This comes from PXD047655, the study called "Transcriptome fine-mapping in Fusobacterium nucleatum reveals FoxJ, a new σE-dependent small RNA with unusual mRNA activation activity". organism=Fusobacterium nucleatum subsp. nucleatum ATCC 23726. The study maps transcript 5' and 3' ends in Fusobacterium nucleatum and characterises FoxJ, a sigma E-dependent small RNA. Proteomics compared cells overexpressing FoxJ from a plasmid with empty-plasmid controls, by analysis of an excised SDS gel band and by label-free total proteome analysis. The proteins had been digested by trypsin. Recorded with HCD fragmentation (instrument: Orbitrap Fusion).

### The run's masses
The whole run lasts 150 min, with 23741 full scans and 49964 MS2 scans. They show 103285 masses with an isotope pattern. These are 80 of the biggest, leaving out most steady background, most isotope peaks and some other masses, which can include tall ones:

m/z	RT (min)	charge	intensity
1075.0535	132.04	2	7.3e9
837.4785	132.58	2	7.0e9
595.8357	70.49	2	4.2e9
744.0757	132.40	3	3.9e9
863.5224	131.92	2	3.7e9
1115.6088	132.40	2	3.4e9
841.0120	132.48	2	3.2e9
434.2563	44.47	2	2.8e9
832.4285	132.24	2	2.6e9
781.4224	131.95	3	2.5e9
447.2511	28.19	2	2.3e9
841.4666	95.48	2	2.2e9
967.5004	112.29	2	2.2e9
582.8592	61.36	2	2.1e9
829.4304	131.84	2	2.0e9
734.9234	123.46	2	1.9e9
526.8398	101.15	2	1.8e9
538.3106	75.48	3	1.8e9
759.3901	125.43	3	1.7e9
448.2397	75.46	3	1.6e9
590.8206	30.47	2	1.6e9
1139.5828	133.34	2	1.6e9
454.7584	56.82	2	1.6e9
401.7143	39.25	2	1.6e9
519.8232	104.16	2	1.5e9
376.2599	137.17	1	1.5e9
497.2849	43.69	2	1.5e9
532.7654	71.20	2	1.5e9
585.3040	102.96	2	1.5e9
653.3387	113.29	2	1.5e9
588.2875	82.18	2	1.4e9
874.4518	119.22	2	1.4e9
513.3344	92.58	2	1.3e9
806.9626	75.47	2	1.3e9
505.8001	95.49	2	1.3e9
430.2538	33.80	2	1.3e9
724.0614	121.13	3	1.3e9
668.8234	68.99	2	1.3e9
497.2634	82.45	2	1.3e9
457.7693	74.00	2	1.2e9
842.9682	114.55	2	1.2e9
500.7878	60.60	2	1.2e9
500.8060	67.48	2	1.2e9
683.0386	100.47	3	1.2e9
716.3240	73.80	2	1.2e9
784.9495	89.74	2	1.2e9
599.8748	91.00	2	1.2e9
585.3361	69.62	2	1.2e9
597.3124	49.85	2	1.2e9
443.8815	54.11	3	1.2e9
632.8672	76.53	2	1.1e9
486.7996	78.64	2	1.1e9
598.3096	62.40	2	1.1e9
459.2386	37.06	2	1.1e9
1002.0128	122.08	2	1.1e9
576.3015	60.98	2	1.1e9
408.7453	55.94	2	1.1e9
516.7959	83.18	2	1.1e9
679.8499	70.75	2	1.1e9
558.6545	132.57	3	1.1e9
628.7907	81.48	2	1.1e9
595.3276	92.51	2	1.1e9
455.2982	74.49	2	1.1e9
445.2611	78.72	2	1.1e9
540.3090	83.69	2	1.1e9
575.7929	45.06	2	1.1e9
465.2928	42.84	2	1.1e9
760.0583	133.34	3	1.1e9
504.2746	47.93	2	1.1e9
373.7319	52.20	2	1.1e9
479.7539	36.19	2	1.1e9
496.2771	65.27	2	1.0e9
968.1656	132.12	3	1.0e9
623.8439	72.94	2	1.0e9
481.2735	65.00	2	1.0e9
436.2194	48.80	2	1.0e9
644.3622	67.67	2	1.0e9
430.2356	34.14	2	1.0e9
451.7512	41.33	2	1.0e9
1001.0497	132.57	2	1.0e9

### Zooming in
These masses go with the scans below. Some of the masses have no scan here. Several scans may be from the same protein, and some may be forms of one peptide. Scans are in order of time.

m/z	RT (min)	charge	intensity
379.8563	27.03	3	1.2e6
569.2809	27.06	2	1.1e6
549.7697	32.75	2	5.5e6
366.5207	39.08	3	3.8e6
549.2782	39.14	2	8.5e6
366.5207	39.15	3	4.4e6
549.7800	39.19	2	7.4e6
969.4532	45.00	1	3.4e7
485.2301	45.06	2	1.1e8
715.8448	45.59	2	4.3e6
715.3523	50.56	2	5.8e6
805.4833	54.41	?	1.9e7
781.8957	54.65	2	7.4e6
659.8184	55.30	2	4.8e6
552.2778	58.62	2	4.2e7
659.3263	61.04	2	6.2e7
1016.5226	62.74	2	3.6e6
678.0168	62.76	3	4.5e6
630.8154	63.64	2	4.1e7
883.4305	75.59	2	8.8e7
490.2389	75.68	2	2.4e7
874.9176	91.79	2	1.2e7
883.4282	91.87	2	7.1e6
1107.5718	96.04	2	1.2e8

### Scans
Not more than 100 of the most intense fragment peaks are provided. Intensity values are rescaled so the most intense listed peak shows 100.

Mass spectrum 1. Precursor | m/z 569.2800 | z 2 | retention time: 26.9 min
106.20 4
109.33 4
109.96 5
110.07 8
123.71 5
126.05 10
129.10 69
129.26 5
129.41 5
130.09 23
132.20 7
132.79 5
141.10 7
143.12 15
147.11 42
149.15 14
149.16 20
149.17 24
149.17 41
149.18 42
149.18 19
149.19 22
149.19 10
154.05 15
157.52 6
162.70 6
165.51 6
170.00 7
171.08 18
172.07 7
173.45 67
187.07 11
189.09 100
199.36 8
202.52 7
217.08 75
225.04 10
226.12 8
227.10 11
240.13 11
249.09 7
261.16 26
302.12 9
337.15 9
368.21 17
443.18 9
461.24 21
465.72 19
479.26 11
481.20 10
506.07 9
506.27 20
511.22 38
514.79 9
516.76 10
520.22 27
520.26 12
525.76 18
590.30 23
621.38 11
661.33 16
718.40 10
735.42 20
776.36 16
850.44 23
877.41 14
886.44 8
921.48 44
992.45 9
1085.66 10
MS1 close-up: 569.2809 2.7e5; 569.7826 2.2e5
Candidates, best first:
1) SEADNK[Methyl]FANK: fairly confident, 90%
Peak labels: a_2 189.09; b_2 217.08; y_1-H2O 129.10; y_8 921.48; y_1 147.11; y_2 261.16; y_7 850.44; y_1-NH3 130.09; y_8++ 461.24; y_6 735.42; y_9++ 525.76; y_6++ 368.21; b_8 877.41; y_4 479.26; y_5 621.38; y_6-NH3 718.40; y_9-H2O++ 516.76

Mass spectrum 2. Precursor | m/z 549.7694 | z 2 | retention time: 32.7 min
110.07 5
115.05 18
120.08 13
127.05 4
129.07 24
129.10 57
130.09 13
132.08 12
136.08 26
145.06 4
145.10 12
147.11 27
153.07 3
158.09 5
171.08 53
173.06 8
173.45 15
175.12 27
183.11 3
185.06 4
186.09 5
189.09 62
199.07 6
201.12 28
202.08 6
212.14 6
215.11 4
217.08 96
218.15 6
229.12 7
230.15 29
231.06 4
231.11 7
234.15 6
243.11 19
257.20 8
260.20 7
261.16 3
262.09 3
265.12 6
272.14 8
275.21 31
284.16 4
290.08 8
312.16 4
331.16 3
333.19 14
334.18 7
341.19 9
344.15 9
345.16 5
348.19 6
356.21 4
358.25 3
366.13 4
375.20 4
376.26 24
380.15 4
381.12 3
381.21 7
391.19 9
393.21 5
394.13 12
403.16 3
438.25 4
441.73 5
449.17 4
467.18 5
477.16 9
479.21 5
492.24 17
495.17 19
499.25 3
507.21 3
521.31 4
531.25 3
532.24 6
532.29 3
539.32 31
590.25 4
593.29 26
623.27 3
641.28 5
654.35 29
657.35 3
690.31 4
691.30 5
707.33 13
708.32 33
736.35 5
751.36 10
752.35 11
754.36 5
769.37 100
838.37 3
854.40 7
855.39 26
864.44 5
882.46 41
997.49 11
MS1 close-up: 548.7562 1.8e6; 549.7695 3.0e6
Candidates, best first:
1) TDLN[Deamidated]DYTKK: confident, 99%
Peak labels: y_6 769.37; b_2 217.08; a_2 189.09; y_1-H2O 129.10; y_7 882.46; y_4 539.32; y_2 275.21; y_5 654.35; internal TK 230.15; internal DL-CO 201.12; y_1 147.11; imm(Y) 136.08; y_3 376.26; internal N[Deamidated]DYT 495.17; y_1-NH3 130.09; internal N[Deamidated]DY 394.13; y_6-NH3 752.35; y_8 997.49; y_6-H2O 751.36; internal DLN[Deamidated] 344.15; y_2-H2O 257.20; internal DL 229.12; internal YT 265.12; b_2-H2O 199.07; internal TK-H2O 212.14; y_7++ 441.73; y_7-H2O 864.44; internal YTK 393.21; internal N[Deamidated]D 231.06; internal YTK-H2O 375.20; y_4-H2O 521.31; b_3-H2O 312.16; internal DYT 380.15; y_3-H2O 358.25; internal LN[Deamidated]DY 507.21; y_8++ 499.25; y_4-H2O++ 261.16

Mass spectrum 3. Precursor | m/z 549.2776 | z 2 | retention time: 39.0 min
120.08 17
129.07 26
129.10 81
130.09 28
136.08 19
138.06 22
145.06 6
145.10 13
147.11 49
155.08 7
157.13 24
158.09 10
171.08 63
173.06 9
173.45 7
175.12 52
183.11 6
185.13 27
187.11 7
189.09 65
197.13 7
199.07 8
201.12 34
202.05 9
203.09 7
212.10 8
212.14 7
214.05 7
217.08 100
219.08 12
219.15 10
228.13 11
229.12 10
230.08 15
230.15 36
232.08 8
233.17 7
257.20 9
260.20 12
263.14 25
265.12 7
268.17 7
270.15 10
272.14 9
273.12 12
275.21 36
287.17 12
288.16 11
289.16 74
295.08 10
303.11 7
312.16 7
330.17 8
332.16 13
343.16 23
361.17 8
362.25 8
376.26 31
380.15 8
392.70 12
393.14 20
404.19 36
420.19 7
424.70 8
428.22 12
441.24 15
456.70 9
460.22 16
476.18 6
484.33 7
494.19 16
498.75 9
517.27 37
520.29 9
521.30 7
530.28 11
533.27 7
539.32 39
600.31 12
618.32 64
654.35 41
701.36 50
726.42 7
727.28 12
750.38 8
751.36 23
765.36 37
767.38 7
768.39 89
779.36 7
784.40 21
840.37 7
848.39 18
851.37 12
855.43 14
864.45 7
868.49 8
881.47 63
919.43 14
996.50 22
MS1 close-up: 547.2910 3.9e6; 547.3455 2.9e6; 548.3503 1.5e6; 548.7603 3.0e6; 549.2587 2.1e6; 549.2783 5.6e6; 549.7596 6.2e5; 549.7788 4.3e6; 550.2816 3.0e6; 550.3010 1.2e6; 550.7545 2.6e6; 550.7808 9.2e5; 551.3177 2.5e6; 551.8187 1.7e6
Compared with scan 2, the neutral mass is about 0.98 Da lighter. Shared peaks include scan 2's b_2, y_1, y_2, y_3, y_4 and y_5. Moved by the same mass, divided by the ion's charge: that scan's y_6 to 768.39, y_7 to 881.47, y_7++ to 441.24, y_8 to 996.50, y_8++ to 498.75.
Candidates, best first:
1) TDLNDYTKK: confident, 99%
Peak labels: b_2 217.08; y_6 768.39; y_1-H2O 129.10; a_2 189.09; y_7 881.47; y_1 147.11; y_5 654.35; y_4 539.32; y_2 275.21; y_3 376.26; y_1-NH3 130.09; internal DLN 343.16; y_6-NH3 751.36; y_8 996.50; internal NDY 393.14; imm(Y) 136.08; internal NDYT 494.19; y_7++ 441.24; y_2-H2O 257.20; y_8++ 498.75; internal DYT 380.15; b_2-H2O 199.07; y_6-H2O 750.38; b_3 330.17; y_7-NH3 864.45; b_3-H2O 312.16
Likely interfering peptide: IAM[Oxidation]M[Oxidation]TLDGGR (2+, m/z 548.76): y_1 175.12; b_2 185.13; y_3 289.16; b_3 332.16; y_4 404.19; y_5 517.27; y_6 618.32; y_7 765.36

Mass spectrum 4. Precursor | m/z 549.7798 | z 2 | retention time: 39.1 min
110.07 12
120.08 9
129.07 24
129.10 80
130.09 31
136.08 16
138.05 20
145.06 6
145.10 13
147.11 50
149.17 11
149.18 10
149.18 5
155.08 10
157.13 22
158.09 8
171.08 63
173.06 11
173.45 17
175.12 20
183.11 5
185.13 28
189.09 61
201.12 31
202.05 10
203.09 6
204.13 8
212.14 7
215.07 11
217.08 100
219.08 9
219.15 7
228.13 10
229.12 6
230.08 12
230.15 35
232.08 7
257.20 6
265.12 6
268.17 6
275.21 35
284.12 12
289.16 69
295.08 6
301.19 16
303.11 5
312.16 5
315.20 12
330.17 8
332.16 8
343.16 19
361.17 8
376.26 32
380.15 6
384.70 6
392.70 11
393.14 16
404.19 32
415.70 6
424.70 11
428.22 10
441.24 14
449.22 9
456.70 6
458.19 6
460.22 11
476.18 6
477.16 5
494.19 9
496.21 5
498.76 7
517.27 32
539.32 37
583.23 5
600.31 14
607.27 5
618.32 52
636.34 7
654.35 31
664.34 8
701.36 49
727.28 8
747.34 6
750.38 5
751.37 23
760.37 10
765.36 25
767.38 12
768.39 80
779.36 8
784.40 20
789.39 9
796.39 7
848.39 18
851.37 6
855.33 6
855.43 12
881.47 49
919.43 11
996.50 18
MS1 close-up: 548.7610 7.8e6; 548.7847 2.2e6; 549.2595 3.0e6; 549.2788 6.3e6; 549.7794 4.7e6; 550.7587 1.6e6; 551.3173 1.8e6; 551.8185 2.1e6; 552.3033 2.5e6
Candidates, best first:
1) TDLNDYTKK picked at isotope +1: confident, 99%
Peak labels: b_2 217.08; y_6 768.39; y_1-H2O 129.10; a_2 189.09; y_1 147.11; y_7 881.47; y_4 539.32; y_2 275.21; y_3 376.26; y_5 654.35; y_1-NH3 130.09; y_6-NH3 751.37; internal DLN 343.16; y_8 996.50; imm(Y) 136.08; internal NDY 393.14; y_7++ 441.24; internal NDYT 494.19; b_3 330.17; y_5-H2O 636.34; y_8++ 498.76; internal DLND 458.19; y_6++ 384.70; y_2-H2O 257.20; internal DYT 380.15; y_6-H2O 750.38; b_3-H2O 312.16

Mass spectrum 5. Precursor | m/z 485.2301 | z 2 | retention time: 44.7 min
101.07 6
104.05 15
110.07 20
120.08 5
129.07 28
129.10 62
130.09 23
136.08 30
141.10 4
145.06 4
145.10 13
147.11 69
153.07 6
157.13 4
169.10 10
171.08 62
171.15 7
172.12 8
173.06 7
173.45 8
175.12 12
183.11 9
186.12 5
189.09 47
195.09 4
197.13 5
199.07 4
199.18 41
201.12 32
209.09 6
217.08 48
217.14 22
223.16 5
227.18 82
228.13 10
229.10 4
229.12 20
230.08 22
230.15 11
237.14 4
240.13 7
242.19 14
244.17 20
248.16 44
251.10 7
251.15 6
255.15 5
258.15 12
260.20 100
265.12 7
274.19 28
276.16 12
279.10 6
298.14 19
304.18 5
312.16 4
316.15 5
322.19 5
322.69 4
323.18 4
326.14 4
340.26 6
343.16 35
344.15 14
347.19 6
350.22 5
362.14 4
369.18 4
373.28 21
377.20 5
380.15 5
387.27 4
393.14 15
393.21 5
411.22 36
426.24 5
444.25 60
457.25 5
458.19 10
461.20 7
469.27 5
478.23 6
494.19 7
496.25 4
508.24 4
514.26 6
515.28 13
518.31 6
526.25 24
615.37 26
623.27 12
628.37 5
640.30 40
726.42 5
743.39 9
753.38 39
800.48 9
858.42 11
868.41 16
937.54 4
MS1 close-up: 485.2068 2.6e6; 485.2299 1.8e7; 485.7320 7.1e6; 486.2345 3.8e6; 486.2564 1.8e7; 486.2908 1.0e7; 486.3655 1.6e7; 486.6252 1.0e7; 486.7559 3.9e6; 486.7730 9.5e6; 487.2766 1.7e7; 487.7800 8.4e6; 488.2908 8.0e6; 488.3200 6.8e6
Relative to scan 3, the neutral mass is about 128.10 Da lighter. Shared peaks include that scan's b_2 and y_1. Shifted by that mass: scan 3's y_3 to 248.16 (y_2 here), y_4 to 411.22 (y_3 here), y_5 to 526.25 (y_4 here), y_6 to 640.30 (y_5 here), y_7 to 753.38 (y_6 here).
Candidates, best first:
1) TDLNDYTK: fairly confident, 95%
Peak labels: y_1 147.11; y_1-H2O 129.10; b_2 217.08; a_2 189.09; y_2 248.16; y_5 640.30; y_6 753.38; y_3 411.22; internal DLN 343.16; imm(Y) 136.08; y_4 526.25; y_1-NH3 130.09; y_7 868.41; internal NDY 393.14; y_5-NH3 623.27; y_2-H2O 230.15; internal DLND 458.19; internal NDYT 494.19; internal DYT 380.15; y_3-H2O 393.21; b_2-H2O 199.07; y_4-H2O 508.24; b_3-H2O 312.16; internal DYT-H2O 362.14

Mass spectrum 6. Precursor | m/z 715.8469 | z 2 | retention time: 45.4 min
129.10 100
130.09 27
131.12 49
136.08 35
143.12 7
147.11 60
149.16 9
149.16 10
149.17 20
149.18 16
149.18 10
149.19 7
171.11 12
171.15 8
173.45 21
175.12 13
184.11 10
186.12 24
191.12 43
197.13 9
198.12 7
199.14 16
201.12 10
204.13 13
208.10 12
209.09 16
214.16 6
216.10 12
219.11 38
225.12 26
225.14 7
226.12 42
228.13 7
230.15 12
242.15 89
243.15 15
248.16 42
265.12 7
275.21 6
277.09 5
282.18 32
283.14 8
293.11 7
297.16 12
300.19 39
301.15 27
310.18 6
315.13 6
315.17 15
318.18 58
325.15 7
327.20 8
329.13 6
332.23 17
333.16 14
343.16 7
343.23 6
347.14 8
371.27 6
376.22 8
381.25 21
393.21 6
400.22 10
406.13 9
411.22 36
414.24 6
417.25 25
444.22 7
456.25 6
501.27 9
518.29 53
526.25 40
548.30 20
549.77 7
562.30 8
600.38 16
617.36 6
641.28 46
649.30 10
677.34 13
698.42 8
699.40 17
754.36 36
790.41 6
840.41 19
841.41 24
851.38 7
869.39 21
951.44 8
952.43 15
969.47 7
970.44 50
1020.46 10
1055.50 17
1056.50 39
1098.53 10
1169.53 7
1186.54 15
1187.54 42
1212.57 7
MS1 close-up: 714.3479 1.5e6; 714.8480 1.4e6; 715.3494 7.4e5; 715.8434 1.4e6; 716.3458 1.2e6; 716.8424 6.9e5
Relative to scan 5, this peptide measures about 461.23 Da heavier. Recurring here: scan 5's y_1, y_2, y_3 and y_4.
Candidates, best first:
1) FANKTDLN[Deamidated]DYTK: confident, 99%
Peak labels: y_1-H2O 129.10; y_1 147.11; y_8 970.44; y_5 641.28; a_2 191.12; y_2 248.16; y_4 526.25; b_2 219.11; y_3 411.22; y_6 754.36; imm(Y) 136.08; y_1-NH3 130.09; y_7 869.39; y_8-H2O 952.43; b_3 333.16; y_2-H2O 230.15; b_9 1020.46; y_9 1098.53; b_5 562.30; y_7-H2O 851.38; y_9++ 549.77; b_4-NH3 444.22; y_10 1212.57; b_7 790.41; y_3-H2O 393.21

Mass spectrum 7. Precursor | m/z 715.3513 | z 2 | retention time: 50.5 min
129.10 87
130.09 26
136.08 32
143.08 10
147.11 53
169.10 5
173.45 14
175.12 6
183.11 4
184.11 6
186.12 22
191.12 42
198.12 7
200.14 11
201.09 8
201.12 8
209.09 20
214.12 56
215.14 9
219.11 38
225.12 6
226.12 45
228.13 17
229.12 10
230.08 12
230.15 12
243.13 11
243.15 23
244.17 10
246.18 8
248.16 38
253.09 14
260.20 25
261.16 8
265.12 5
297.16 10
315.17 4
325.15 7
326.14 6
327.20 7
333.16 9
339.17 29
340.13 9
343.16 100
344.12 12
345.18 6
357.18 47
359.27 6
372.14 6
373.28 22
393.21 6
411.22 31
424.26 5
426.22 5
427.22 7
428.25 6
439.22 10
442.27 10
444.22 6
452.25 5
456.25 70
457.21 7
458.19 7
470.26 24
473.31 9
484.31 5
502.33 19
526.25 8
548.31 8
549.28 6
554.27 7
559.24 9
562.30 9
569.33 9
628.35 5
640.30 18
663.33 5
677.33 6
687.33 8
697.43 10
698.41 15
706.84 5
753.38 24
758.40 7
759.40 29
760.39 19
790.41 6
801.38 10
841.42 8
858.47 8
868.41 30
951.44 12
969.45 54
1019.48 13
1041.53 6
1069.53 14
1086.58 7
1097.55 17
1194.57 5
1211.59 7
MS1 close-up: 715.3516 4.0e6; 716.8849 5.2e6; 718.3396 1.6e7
Relative to scan 6, the neutral mass is about 0.99 Da lighter. Shared peaks include scan 6's b_2, b_3, b_5, b_7, y_1, y_2, y_3 and y_4. Moved by the same mass: that scan's b_9 to 1019.48, y_5 to 640.30, y_6 to 753.38, y_7 to 868.41, y_8 to 969.45.
Candidates, best first:
1) FANKTDLNDYTK: confident, 98%
Peak labels: y_1-H2O 129.10; y_8 969.45; y_1 147.11; a_2 191.12; b_2 219.11; y_2 248.16; imm(Y) 136.08; y_3 411.22; y_7 868.41; b_6++ 339.17; y_1-NH3 130.09; y_6 753.38; y_5 640.30; y_9 1097.55; b_9 1019.48; y_8-H2O 951.44; y_2-H2O 230.15; b_5 562.30; b_3 333.16; y_4 526.25; internal DLND 458.19; y_10 1211.59; y_9++ 549.28; b_4-NH3 444.22; y_3-H2O 393.21; b_6 677.33; internal KTD 345.18; b_7 790.41; y_10-NH3 1194.57; precursor-NH3++ 706.84
Likely interfering peptide: AAAENIVPNTTGAAK (2+, m/z 714.38): b_2 143.08; b_3 214.12; b_4 343.16; b_5 457.21; y_6 548.31; y_8 759.40; y_9 858.47

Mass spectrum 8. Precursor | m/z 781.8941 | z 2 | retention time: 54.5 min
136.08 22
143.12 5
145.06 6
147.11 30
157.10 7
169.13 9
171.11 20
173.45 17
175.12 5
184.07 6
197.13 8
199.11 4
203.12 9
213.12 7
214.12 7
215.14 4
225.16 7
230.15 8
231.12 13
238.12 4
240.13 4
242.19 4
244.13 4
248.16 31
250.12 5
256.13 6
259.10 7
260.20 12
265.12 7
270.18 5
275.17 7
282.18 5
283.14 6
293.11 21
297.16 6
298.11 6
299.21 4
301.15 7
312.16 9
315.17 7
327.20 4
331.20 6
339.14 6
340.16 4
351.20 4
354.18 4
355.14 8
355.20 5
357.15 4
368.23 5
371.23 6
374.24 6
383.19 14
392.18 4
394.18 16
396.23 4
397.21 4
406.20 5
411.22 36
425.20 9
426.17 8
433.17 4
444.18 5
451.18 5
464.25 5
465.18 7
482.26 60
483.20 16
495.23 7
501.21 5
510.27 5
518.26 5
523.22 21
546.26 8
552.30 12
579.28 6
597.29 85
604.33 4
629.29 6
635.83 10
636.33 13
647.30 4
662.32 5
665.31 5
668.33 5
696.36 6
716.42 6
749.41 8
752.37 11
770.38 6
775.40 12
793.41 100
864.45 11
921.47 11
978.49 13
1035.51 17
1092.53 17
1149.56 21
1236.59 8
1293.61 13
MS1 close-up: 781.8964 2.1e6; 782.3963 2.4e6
Candidates, best first:
1) LGVGSGGGGGAPVDAYTK: confident, 99%
Peak labels: y_7 793.41; y_5 597.29; y_4 482.26; y_3 411.22; y_2 248.16; y_1 147.11; imm(Y) 136.08; y_13 1149.56; b_2 171.11; y_11 1035.51; y_12 1092.53; internal APVD 383.19; y_10 978.49; y_15 1293.61; y_7-H2O 775.40; y_8 864.45; y_9 921.47; b_11-H2O 752.37; internal PV-CO 169.13; internal PVD 312.16; y_14 1236.59; internal PVDAY 546.26; internal PV 197.13; y_2-H2O 230.15; internal GV 157.10; internal GVGS 301.15; internal GSGG 259.10; internal GVG 214.12; internal YT 265.12; y_6 696.36; y_5-H2O 579.28; internal GGAP 283.14; b_11 770.38; internal GS 145.06; internal DAYT 451.18; y_11++ 518.26; b_3 270.18; a_2 143.12; y_4-H2O 464.25; b_7-H2O 510.27; y_15++ 647.30; a_4 299.21; b_5-H2O 396.23; b_4 327.20; internal VGS 244.13; a_3 242.19

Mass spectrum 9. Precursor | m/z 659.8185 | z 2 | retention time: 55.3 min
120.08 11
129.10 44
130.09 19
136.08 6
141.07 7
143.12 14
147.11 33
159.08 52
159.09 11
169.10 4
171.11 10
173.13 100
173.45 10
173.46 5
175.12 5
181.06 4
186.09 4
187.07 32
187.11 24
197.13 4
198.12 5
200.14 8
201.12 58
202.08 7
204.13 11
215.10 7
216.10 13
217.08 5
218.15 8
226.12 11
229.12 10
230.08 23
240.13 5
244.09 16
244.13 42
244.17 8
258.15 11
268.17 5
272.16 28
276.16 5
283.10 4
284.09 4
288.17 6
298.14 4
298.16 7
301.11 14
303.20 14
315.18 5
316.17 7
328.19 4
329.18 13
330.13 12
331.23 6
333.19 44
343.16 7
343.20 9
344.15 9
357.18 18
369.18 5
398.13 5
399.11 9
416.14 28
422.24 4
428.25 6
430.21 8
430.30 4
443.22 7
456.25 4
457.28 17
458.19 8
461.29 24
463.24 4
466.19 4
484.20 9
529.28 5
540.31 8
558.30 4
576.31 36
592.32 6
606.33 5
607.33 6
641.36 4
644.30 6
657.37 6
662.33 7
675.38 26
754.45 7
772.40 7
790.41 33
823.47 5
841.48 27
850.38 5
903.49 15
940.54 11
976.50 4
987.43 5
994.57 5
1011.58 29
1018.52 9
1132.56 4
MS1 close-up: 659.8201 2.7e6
Candidates, best first:
1) DANDIDVDKWK: confident, 99%
Peak labels: a_2 159.08; y_2 333.19; y_1-H2O 129.10; y_4 576.31; y_1 147.11; y_6 790.41; b_2 187.07; b_4 416.14; y_5 675.38; y_3 461.29; y_1-NH3 130.09; y_7 903.49; b_3 301.11; internal DVD 330.13; imm(W) 159.09; y_8 1018.52; b_4-NH3 399.11; internal VDK 343.20; internal DID 344.15; internal NDID 458.19; internal DKW 430.21; y_2-NH3 316.17; internal NDI 343.16; y_6-H2O 772.40; y_5-H2O 657.37; y_2-H2O 315.18; b_4-H2O 398.13; internal VDKW 529.28; b_3-H2O 283.10; b_3-NH3 284.09; y_9 1132.56; y_4-H2O 558.30; internal IDV 328.19

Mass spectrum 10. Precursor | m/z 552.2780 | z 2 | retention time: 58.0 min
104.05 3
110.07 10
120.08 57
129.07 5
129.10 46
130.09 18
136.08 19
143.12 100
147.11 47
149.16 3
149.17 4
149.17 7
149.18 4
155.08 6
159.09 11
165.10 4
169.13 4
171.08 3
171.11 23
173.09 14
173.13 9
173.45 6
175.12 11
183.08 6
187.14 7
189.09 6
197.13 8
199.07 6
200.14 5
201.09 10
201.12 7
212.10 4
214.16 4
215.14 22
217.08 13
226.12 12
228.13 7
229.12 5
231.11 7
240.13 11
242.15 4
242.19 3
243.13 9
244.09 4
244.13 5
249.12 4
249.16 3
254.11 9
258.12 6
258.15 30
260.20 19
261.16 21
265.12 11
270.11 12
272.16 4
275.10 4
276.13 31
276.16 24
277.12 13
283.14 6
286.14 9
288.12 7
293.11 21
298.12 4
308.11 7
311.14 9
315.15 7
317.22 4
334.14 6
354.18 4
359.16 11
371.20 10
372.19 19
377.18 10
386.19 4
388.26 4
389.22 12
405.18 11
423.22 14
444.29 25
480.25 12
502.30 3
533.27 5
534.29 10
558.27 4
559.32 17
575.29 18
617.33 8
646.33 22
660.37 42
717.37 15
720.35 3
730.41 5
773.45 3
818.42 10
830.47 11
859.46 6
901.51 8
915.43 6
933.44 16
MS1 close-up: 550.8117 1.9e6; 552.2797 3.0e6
Candidates, best first:
1) GIDTAAWQNK: confident, 99%
Peak labels: a_2 143.12; y_1 147.11; y_1-H2O 129.10; a_3 258.15; b_2 171.11; y_5 646.33; y_2 261.16; y_3-NH3 372.19; y_4 575.29; y_1-NH3 130.09; y_8 933.44; y_6 717.37; y_3 389.22; internal DTA-H2O 270.11; imm(W) 159.09; internal DTAA 359.16; y_7 818.42; y_3-H2O 371.20; b_3 286.14; internal DTA 288.12; y_8-H2O 915.43; y_2-NH3 244.13; y_4-NH3 558.27

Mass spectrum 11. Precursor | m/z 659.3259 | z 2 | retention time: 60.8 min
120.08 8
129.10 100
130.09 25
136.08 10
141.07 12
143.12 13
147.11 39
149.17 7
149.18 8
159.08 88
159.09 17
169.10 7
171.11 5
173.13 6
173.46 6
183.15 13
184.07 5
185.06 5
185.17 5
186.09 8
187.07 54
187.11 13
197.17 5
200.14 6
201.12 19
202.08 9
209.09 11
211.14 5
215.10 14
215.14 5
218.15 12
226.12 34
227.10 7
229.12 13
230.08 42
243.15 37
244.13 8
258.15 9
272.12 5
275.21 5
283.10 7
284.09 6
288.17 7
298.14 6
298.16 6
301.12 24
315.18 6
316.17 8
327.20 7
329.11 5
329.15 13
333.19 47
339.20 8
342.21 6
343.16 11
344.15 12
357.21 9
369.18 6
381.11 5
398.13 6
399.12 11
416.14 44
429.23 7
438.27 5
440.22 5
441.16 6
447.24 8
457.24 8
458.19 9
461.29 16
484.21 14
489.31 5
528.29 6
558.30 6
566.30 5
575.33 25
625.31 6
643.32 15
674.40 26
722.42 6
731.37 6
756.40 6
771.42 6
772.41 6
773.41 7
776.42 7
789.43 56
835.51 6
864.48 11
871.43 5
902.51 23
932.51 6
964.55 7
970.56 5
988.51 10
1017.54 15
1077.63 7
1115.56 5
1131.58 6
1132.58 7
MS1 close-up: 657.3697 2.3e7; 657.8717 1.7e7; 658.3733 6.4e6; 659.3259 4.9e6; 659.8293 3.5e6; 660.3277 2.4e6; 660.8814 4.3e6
Candidates, best first:
1) DANDIDVNKWK: confident, 99%
Peak labels: y_1-H2O 129.10; a_2 159.08; y_6 789.43; b_2 187.07; y_2 333.19; b_4 416.14; internal ND 230.08; y_1 147.11; internal NK 243.15; y_5 674.40; y_1-NH3 130.09; y_4 575.33; b_3 301.12; y_7 902.51; internal DI-CO 201.12; imm(W) 159.09; y_3 461.29; y_8 1017.54; internal DV 215.10; internal DV-CO 187.11; internal DVN 329.15; internal DI 229.12; internal DID 344.15; internal NDI 343.16; b_4-NH3 399.12; internal NDID 458.19; internal ND-CO 202.08; internal DVNK 457.24; y_2-NH3 316.17; internal AN 186.09; internal NKW 429.23; y_9 isotope 1132.58; b_3-H2O 283.10; internal VNK 342.21; b_3-NH3 284.09; y_6-NH3 772.41; b_4-H2O 398.13; y_6-H2O 771.42; y_9 1131.58; internal VNKW 528.29; y_2-H2O 315.18; y_4-NH3 558.30; y_9++ 566.30
Likely interfering peptide: KGYGPEVVTGIAK (2+, m/z 659.87): y_2 218.15; y_5 489.31; b_7 731.37; y_10 970.56; b_10 988.51

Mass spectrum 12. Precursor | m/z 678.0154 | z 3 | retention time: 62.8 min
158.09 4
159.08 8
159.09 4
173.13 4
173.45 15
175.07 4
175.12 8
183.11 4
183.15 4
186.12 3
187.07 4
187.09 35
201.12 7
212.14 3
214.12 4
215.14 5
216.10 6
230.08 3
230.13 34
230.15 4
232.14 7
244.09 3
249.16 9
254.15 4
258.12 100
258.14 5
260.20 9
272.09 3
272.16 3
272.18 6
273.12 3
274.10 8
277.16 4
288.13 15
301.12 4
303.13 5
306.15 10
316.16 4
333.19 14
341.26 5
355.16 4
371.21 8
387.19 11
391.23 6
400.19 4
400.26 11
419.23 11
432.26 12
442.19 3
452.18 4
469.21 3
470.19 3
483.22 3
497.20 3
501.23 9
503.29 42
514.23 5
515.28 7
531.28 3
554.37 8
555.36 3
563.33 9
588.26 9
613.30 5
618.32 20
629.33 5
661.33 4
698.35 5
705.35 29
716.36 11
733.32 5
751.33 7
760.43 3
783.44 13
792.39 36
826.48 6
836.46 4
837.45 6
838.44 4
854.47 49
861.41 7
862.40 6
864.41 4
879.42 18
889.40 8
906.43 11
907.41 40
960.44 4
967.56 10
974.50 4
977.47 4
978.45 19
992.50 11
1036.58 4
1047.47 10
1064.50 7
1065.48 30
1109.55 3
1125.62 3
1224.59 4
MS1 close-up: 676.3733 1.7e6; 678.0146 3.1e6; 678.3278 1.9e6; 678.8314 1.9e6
Candidates, best first:
1) KIVNVGDGAISAN[Deamidated]SSDAVTGR: confident, 99%
Peak labels: b_9 854.47; y_5 503.29; y_9 907.41; y_8 792.39; y_11 1065.48; y_7 705.35; y_6 618.32; y_10 978.45; y_3 333.19; b_8 783.44; y_4 432.26; b_9-NH3++ 419.23; internal ISAN[Deamidated] 387.19; b_10 967.56; y_11-H2O 1047.47; y_9-H2O 889.40; b_5 554.37; y_1 175.12; internal SA 159.08; internal SAN[Deamidated] 274.10; internal IS 201.12; y_2 232.14; a_9 826.48; b_9-NH3 837.45; b_3 341.26; internal VTG 258.14; internal VN 214.12; internal SS 175.07; b_11-H2O 1036.58; internal IS-H2O 183.11; internal GDGA 301.12; y_1-NH3 158.09; y_10-H2O 960.44; internal AIS-H2O 254.15; b_9-H2O 836.46; y_3-NH3 316.16; internal AN[Deamidated] 187.07; internal IS-CO 173.13; internal GDG 230.08; internal DGA 244.09; internal VN-CO 186.12; internal AIS 272.16; b_12 1125.62

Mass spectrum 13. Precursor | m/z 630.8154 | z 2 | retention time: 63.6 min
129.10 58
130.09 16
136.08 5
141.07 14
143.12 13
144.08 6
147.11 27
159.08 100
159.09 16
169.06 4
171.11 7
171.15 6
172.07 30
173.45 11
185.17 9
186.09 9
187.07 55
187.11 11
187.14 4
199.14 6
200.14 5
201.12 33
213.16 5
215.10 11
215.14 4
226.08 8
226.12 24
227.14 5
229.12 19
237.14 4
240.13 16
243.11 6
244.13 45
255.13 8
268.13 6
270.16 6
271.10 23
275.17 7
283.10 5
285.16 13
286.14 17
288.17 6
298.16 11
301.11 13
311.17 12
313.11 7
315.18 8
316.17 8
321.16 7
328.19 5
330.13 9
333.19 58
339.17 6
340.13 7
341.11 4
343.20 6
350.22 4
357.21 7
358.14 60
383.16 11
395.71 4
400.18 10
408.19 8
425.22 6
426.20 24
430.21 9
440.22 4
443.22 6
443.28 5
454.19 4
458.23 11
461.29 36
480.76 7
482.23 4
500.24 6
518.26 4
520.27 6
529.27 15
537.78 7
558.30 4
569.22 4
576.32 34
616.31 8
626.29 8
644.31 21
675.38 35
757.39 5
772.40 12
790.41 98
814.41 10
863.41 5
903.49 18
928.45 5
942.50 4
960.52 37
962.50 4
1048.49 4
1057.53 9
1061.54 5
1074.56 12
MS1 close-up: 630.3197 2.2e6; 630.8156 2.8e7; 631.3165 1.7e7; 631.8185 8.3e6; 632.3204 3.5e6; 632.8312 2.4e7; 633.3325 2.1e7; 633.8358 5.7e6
Candidates, best first:
1) DANGIDVDKWK: confident, 99%
Peak labels: a_2 159.08; y_6 790.41; b_4 358.14; y_1-H2O 129.10; y_2 333.19; b_2 187.07; internal DK 244.13; y_8 960.52; y_3 461.29; y_5 675.38; y_4 576.32; internal ID-CO 201.12; internal NG 172.07; y_1 147.11; internal ID 229.12; y_7 903.49; internal GID 286.14; y_1-NH3 130.09; imm(W) 159.09; y_9-NH3++ 529.27; internal NGI 285.16; internal GI-CO 143.12; b_3 301.11; y_6-H2O 772.40; y_9 1074.56; internal DV-CO 187.11; internal DV 215.10; internal DVDK 458.23; internal NGID 400.18; internal DVD 330.13; internal DKW 430.21; internal AN 186.09; y_9-NH3 1057.53; y_2-H2O 315.18; y_2-NH3 316.17; b_4-H2O 340.13; y_9++ 537.78; internal GI 171.11; y_8++ 480.76; internal ANG 243.11; internal VDK 343.20; internal NG-CO 144.08; internal IDV 328.19; b_3-H2O 283.10; y_3-H2O 443.28; y_4-H2O 558.30; y_8-H2O 942.50; b_6-NH3 569.22; b_2-H2O 169.06; b_5-NH3 454.19; b_4-NH3 341.11; y_6++ 395.71

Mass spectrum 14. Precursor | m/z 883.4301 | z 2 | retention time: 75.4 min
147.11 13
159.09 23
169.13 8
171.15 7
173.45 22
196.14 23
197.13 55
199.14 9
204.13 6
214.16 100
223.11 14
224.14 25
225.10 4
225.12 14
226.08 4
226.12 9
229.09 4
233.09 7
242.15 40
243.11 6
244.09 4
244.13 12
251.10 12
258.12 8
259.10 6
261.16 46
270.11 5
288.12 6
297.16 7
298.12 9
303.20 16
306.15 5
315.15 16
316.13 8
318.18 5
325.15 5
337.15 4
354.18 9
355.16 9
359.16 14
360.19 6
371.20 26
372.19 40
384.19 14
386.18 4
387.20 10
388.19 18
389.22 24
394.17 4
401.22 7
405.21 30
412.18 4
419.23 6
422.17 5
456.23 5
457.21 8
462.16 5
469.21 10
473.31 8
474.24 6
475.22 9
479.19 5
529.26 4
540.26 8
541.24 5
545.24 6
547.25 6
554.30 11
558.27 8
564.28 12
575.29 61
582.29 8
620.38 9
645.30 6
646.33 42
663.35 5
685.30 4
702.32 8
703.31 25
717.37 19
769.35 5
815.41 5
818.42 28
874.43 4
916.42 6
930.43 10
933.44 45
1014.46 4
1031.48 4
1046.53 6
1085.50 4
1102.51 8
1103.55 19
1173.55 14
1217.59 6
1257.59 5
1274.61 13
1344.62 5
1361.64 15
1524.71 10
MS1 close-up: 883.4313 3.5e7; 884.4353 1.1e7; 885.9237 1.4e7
Against scan 10, this peptide measures about 662.30 Da heavier. Recurring here: that scan's y_1, y_2, y_3, y_4, y_5, y_6, y_7 and y_8.
Candidates, best first:
1) QLYSGNGIDTAAWQNK: confident, 99%
Peak labels: a_2 214.16; y_4 575.29; y_2 261.16; y_8 933.44; y_5 646.33; y_3-NH3 372.19; b_2 242.15; b_3 405.21; y_7 818.42; y_3-H2O 371.20; b_2-H2O 224.14; b_7-NH3 703.31; y_3 389.22; imm(W) 159.09; y_6 717.37; y_10 1103.55; b_3-NH3 388.19; internal WQ 315.15; y_13 1361.64; internal YS-CO 223.11; b_12-H2O 1173.55; internal DTAA 359.16; b_2-NH3 225.12; y_12 1274.61; y_1 147.11; internal YS 251.10; y_2-NH3 244.13; b_3-H2O 387.20; y_14 1524.71; b_9-H2O 930.43; b_4-NH3 475.22; internal SGNG 316.13; internal AW 258.12; b_11-H2O 1102.51; y_4-NH3 558.27; b_7-H2O 702.32; internal YS-H2O 233.09; y_11 1217.59; y_9 1046.53; internal DTA 288.12; internal SGN 259.10; internal QN 243.11; b_4-H2O 474.24; y_8-NH3 916.42; b_6-H2O 645.30; y_13-NH3 1344.62; internal YSGN 422.17; y_12-NH3 1257.59; internal DTA-H2O 270.11; b_8-H2O 815.41; internal AWQ 386.18; internal GNG 229.09; b_10-H2O 1031.48; precursor-H2O++ 874.43

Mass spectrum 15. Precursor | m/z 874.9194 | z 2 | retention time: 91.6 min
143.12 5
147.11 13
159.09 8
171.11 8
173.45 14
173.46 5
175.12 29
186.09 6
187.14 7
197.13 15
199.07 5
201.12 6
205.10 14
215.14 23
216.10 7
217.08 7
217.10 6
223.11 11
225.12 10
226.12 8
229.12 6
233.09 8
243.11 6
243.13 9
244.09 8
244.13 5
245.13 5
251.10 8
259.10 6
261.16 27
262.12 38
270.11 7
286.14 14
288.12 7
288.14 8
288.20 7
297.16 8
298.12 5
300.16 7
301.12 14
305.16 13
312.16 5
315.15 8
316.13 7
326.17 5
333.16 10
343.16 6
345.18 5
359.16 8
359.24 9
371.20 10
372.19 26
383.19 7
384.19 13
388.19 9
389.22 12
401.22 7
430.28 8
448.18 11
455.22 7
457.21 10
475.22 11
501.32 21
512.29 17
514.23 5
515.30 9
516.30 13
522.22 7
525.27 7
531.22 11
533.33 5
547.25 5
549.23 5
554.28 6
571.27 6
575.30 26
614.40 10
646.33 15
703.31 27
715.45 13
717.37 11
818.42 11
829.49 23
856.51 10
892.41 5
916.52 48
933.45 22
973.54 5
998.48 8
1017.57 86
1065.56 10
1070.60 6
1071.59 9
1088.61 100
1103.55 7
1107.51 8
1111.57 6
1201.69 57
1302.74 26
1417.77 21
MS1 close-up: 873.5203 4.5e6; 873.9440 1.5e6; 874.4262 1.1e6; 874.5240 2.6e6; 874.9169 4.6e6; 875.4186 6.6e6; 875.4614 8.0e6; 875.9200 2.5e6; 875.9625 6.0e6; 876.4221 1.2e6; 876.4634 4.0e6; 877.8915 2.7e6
Against scan 14, the neutral mass is about 17.02 Da lighter. Recurring here: that scan's y_2, y_3, y_4, y_5, y_6, y_7, y_8 and y_10. Shifted by that mass: that scan's b_2 to 225.12, b_3 to 388.19.
Candidates, best first:
1) [Gln->pyro-Glu]-QLYSGNGIDTAAWQNK: confident, 99%
Peak labels: b_7 703.31; y_2 261.16; y_3-NH3 372.19; y_4 575.30; y_8 933.45; a_2 197.13; y_5 646.33; internal GID 286.14; y_1 147.11; y_3 389.22; y_6 717.37; y_7 818.42; b_4 475.22; b_2 225.12; y_3-H2O 371.20; b_4-H2O 457.21; b_3 388.19; imm(W) 159.09; internal DTAA 359.16; internal SGNG 316.13; y_10 1103.55; internal DTA 288.12; internal DTA-H2O 270.11; internal SGN 259.10; y_2-NH3 244.13; b_5-H2O 514.23
Likely interfering peptide: FGGADTLATSNTIAAAIR (2+, m/z 875.46): y_1 175.12; b_2 205.10; b_3 262.12; y_2 288.20; b_4 333.16; y_3 359.24; y_4 430.28; b_5 448.18; y_5 501.32; b_6 549.23; y_6 614.40; y_7 715.45; y_8 829.49; y_9 916.52; y_10 1017.57; y_11 1088.61; y_12 1201.69; y_13 1302.74; y_14 1417.77

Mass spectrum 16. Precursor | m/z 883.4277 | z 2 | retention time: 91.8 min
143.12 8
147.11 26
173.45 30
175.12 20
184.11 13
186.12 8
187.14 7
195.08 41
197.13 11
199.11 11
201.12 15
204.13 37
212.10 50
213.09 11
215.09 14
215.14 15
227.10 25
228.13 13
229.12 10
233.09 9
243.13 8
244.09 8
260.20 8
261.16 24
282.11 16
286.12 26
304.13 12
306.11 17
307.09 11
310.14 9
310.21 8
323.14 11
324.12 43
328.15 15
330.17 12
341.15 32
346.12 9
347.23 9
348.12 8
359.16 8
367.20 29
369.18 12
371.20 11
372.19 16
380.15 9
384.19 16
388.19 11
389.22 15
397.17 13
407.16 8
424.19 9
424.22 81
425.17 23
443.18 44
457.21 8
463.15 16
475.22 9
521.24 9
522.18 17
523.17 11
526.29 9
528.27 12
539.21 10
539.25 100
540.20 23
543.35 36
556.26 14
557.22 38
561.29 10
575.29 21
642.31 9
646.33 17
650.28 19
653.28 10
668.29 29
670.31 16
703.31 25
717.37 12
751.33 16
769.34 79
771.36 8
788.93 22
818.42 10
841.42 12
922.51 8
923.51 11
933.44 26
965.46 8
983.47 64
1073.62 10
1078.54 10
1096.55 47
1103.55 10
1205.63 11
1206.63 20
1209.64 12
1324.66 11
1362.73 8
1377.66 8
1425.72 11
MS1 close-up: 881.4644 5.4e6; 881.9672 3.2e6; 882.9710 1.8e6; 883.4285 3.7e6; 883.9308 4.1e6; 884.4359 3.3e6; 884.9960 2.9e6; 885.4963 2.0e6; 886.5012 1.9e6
Same precursor as scan 14, but 16 min later. Recurring here: scan 14's y_2, y_3, y_4, y_5, y_6, y_7, y_8 and y_10.
Candidates, best first:
1) QLYSGNGIDTAAWQNK: fairly confident, 90%
Peak labels: y_1 147.11; y_8 933.44; b_7-NH3 703.31; y_2 261.16; y_4 575.29; y_5 646.33; y_3-NH3 372.19; y_3 389.22; y_6 717.37; b_3-NH3 388.19; y_3-H2O 371.20; y_7 818.42; y_10 1103.55; b_4-NH3 475.22

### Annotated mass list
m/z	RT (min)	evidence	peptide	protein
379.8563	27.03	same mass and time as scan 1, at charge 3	SEADNK[Methyl]FANK	Hep/Hag repeat protein (D5RAW6)
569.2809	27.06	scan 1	SEADNK[Methyl]FANK	Hep/Hag repeat protein (D5RAW6)
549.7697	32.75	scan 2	TDLN[Deamidated]DYTKK	Hep/Hag repeat protein (D5RAW6)
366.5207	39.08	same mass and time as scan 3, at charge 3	TDLNDYTKK	Hep/Hag repeat protein (D5RAW6)
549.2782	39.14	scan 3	TDLNDYTKK	Hep/Hag repeat protein (D5RAW6)
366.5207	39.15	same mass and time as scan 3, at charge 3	TDLNDYTKK	Hep/Hag repeat protein (D5RAW6)
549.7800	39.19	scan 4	TDLNDYTKK picked at isotope +1	Hep/Hag repeat protein (D5RAW6)
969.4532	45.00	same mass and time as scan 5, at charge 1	TDLNDYTK	Hep/Hag repeat protein (D5RAW6)
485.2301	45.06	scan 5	TDLNDYTK	Hep/Hag repeat protein (D5RAW6)
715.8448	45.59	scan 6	FANKTDLN[Deamidated]DYTK	Hep/Hag repeat protein (D5RAW6)
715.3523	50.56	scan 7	FANKTDLNDYTK	Hep/Hag repeat protein (D5RAW6)
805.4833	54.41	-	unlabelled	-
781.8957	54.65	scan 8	LGVGSGGGGGAPVDAYTK	Hep/Hag repeat protein (D5RAW6)
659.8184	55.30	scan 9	DANDIDVDKWK	Hep/Hag repeat protein (D5RAW6) (or a close relative)
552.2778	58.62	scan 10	GIDTAAWQNK	Hep/Hag repeat protein (D5RAW6)
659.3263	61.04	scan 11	DANDIDVNKWK	Hep/Hag repeat protein (D5RAW6)
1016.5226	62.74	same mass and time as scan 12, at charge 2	KIVNVGDGAISAN[Deamidated]SSDAVTGR	Hep/Hag repeat protein (D5RAW6)
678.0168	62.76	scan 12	KIVNVGDGAISAN[Deamidated]SSDAVTGR	Hep/Hag repeat protein (D5RAW6)
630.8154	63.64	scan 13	DANGIDVDKWK	Hep/Hag repeat protein (D5RAW6)
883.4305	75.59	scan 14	QLYSGNGIDTAAWQNK	Hep/Hag repeat protein (D5RAW6)
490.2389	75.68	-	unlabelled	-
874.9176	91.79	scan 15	[Gln->pyro-Glu]-QLYSGNGIDTAAWQNK	Hep/Hag repeat protein (D5RAW6)
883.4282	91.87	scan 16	QLYSGNGIDTAAWQNK	Hep/Hag repeat protein (D5RAW6)
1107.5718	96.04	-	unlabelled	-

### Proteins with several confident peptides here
- Scans 1, 2, 3, 4, 5, 6, 7, 8, 9, 10, 11, 12, 13, 14, 15 and 16: 11 peptides of Hep/Hag repeat protein (HMPREF0397_0351, D5RAW6). These scans cover residues 226-262, 273-283, 286-322 and 327-337 of its 492 residues. 1 of the peptides could also come from a close relative.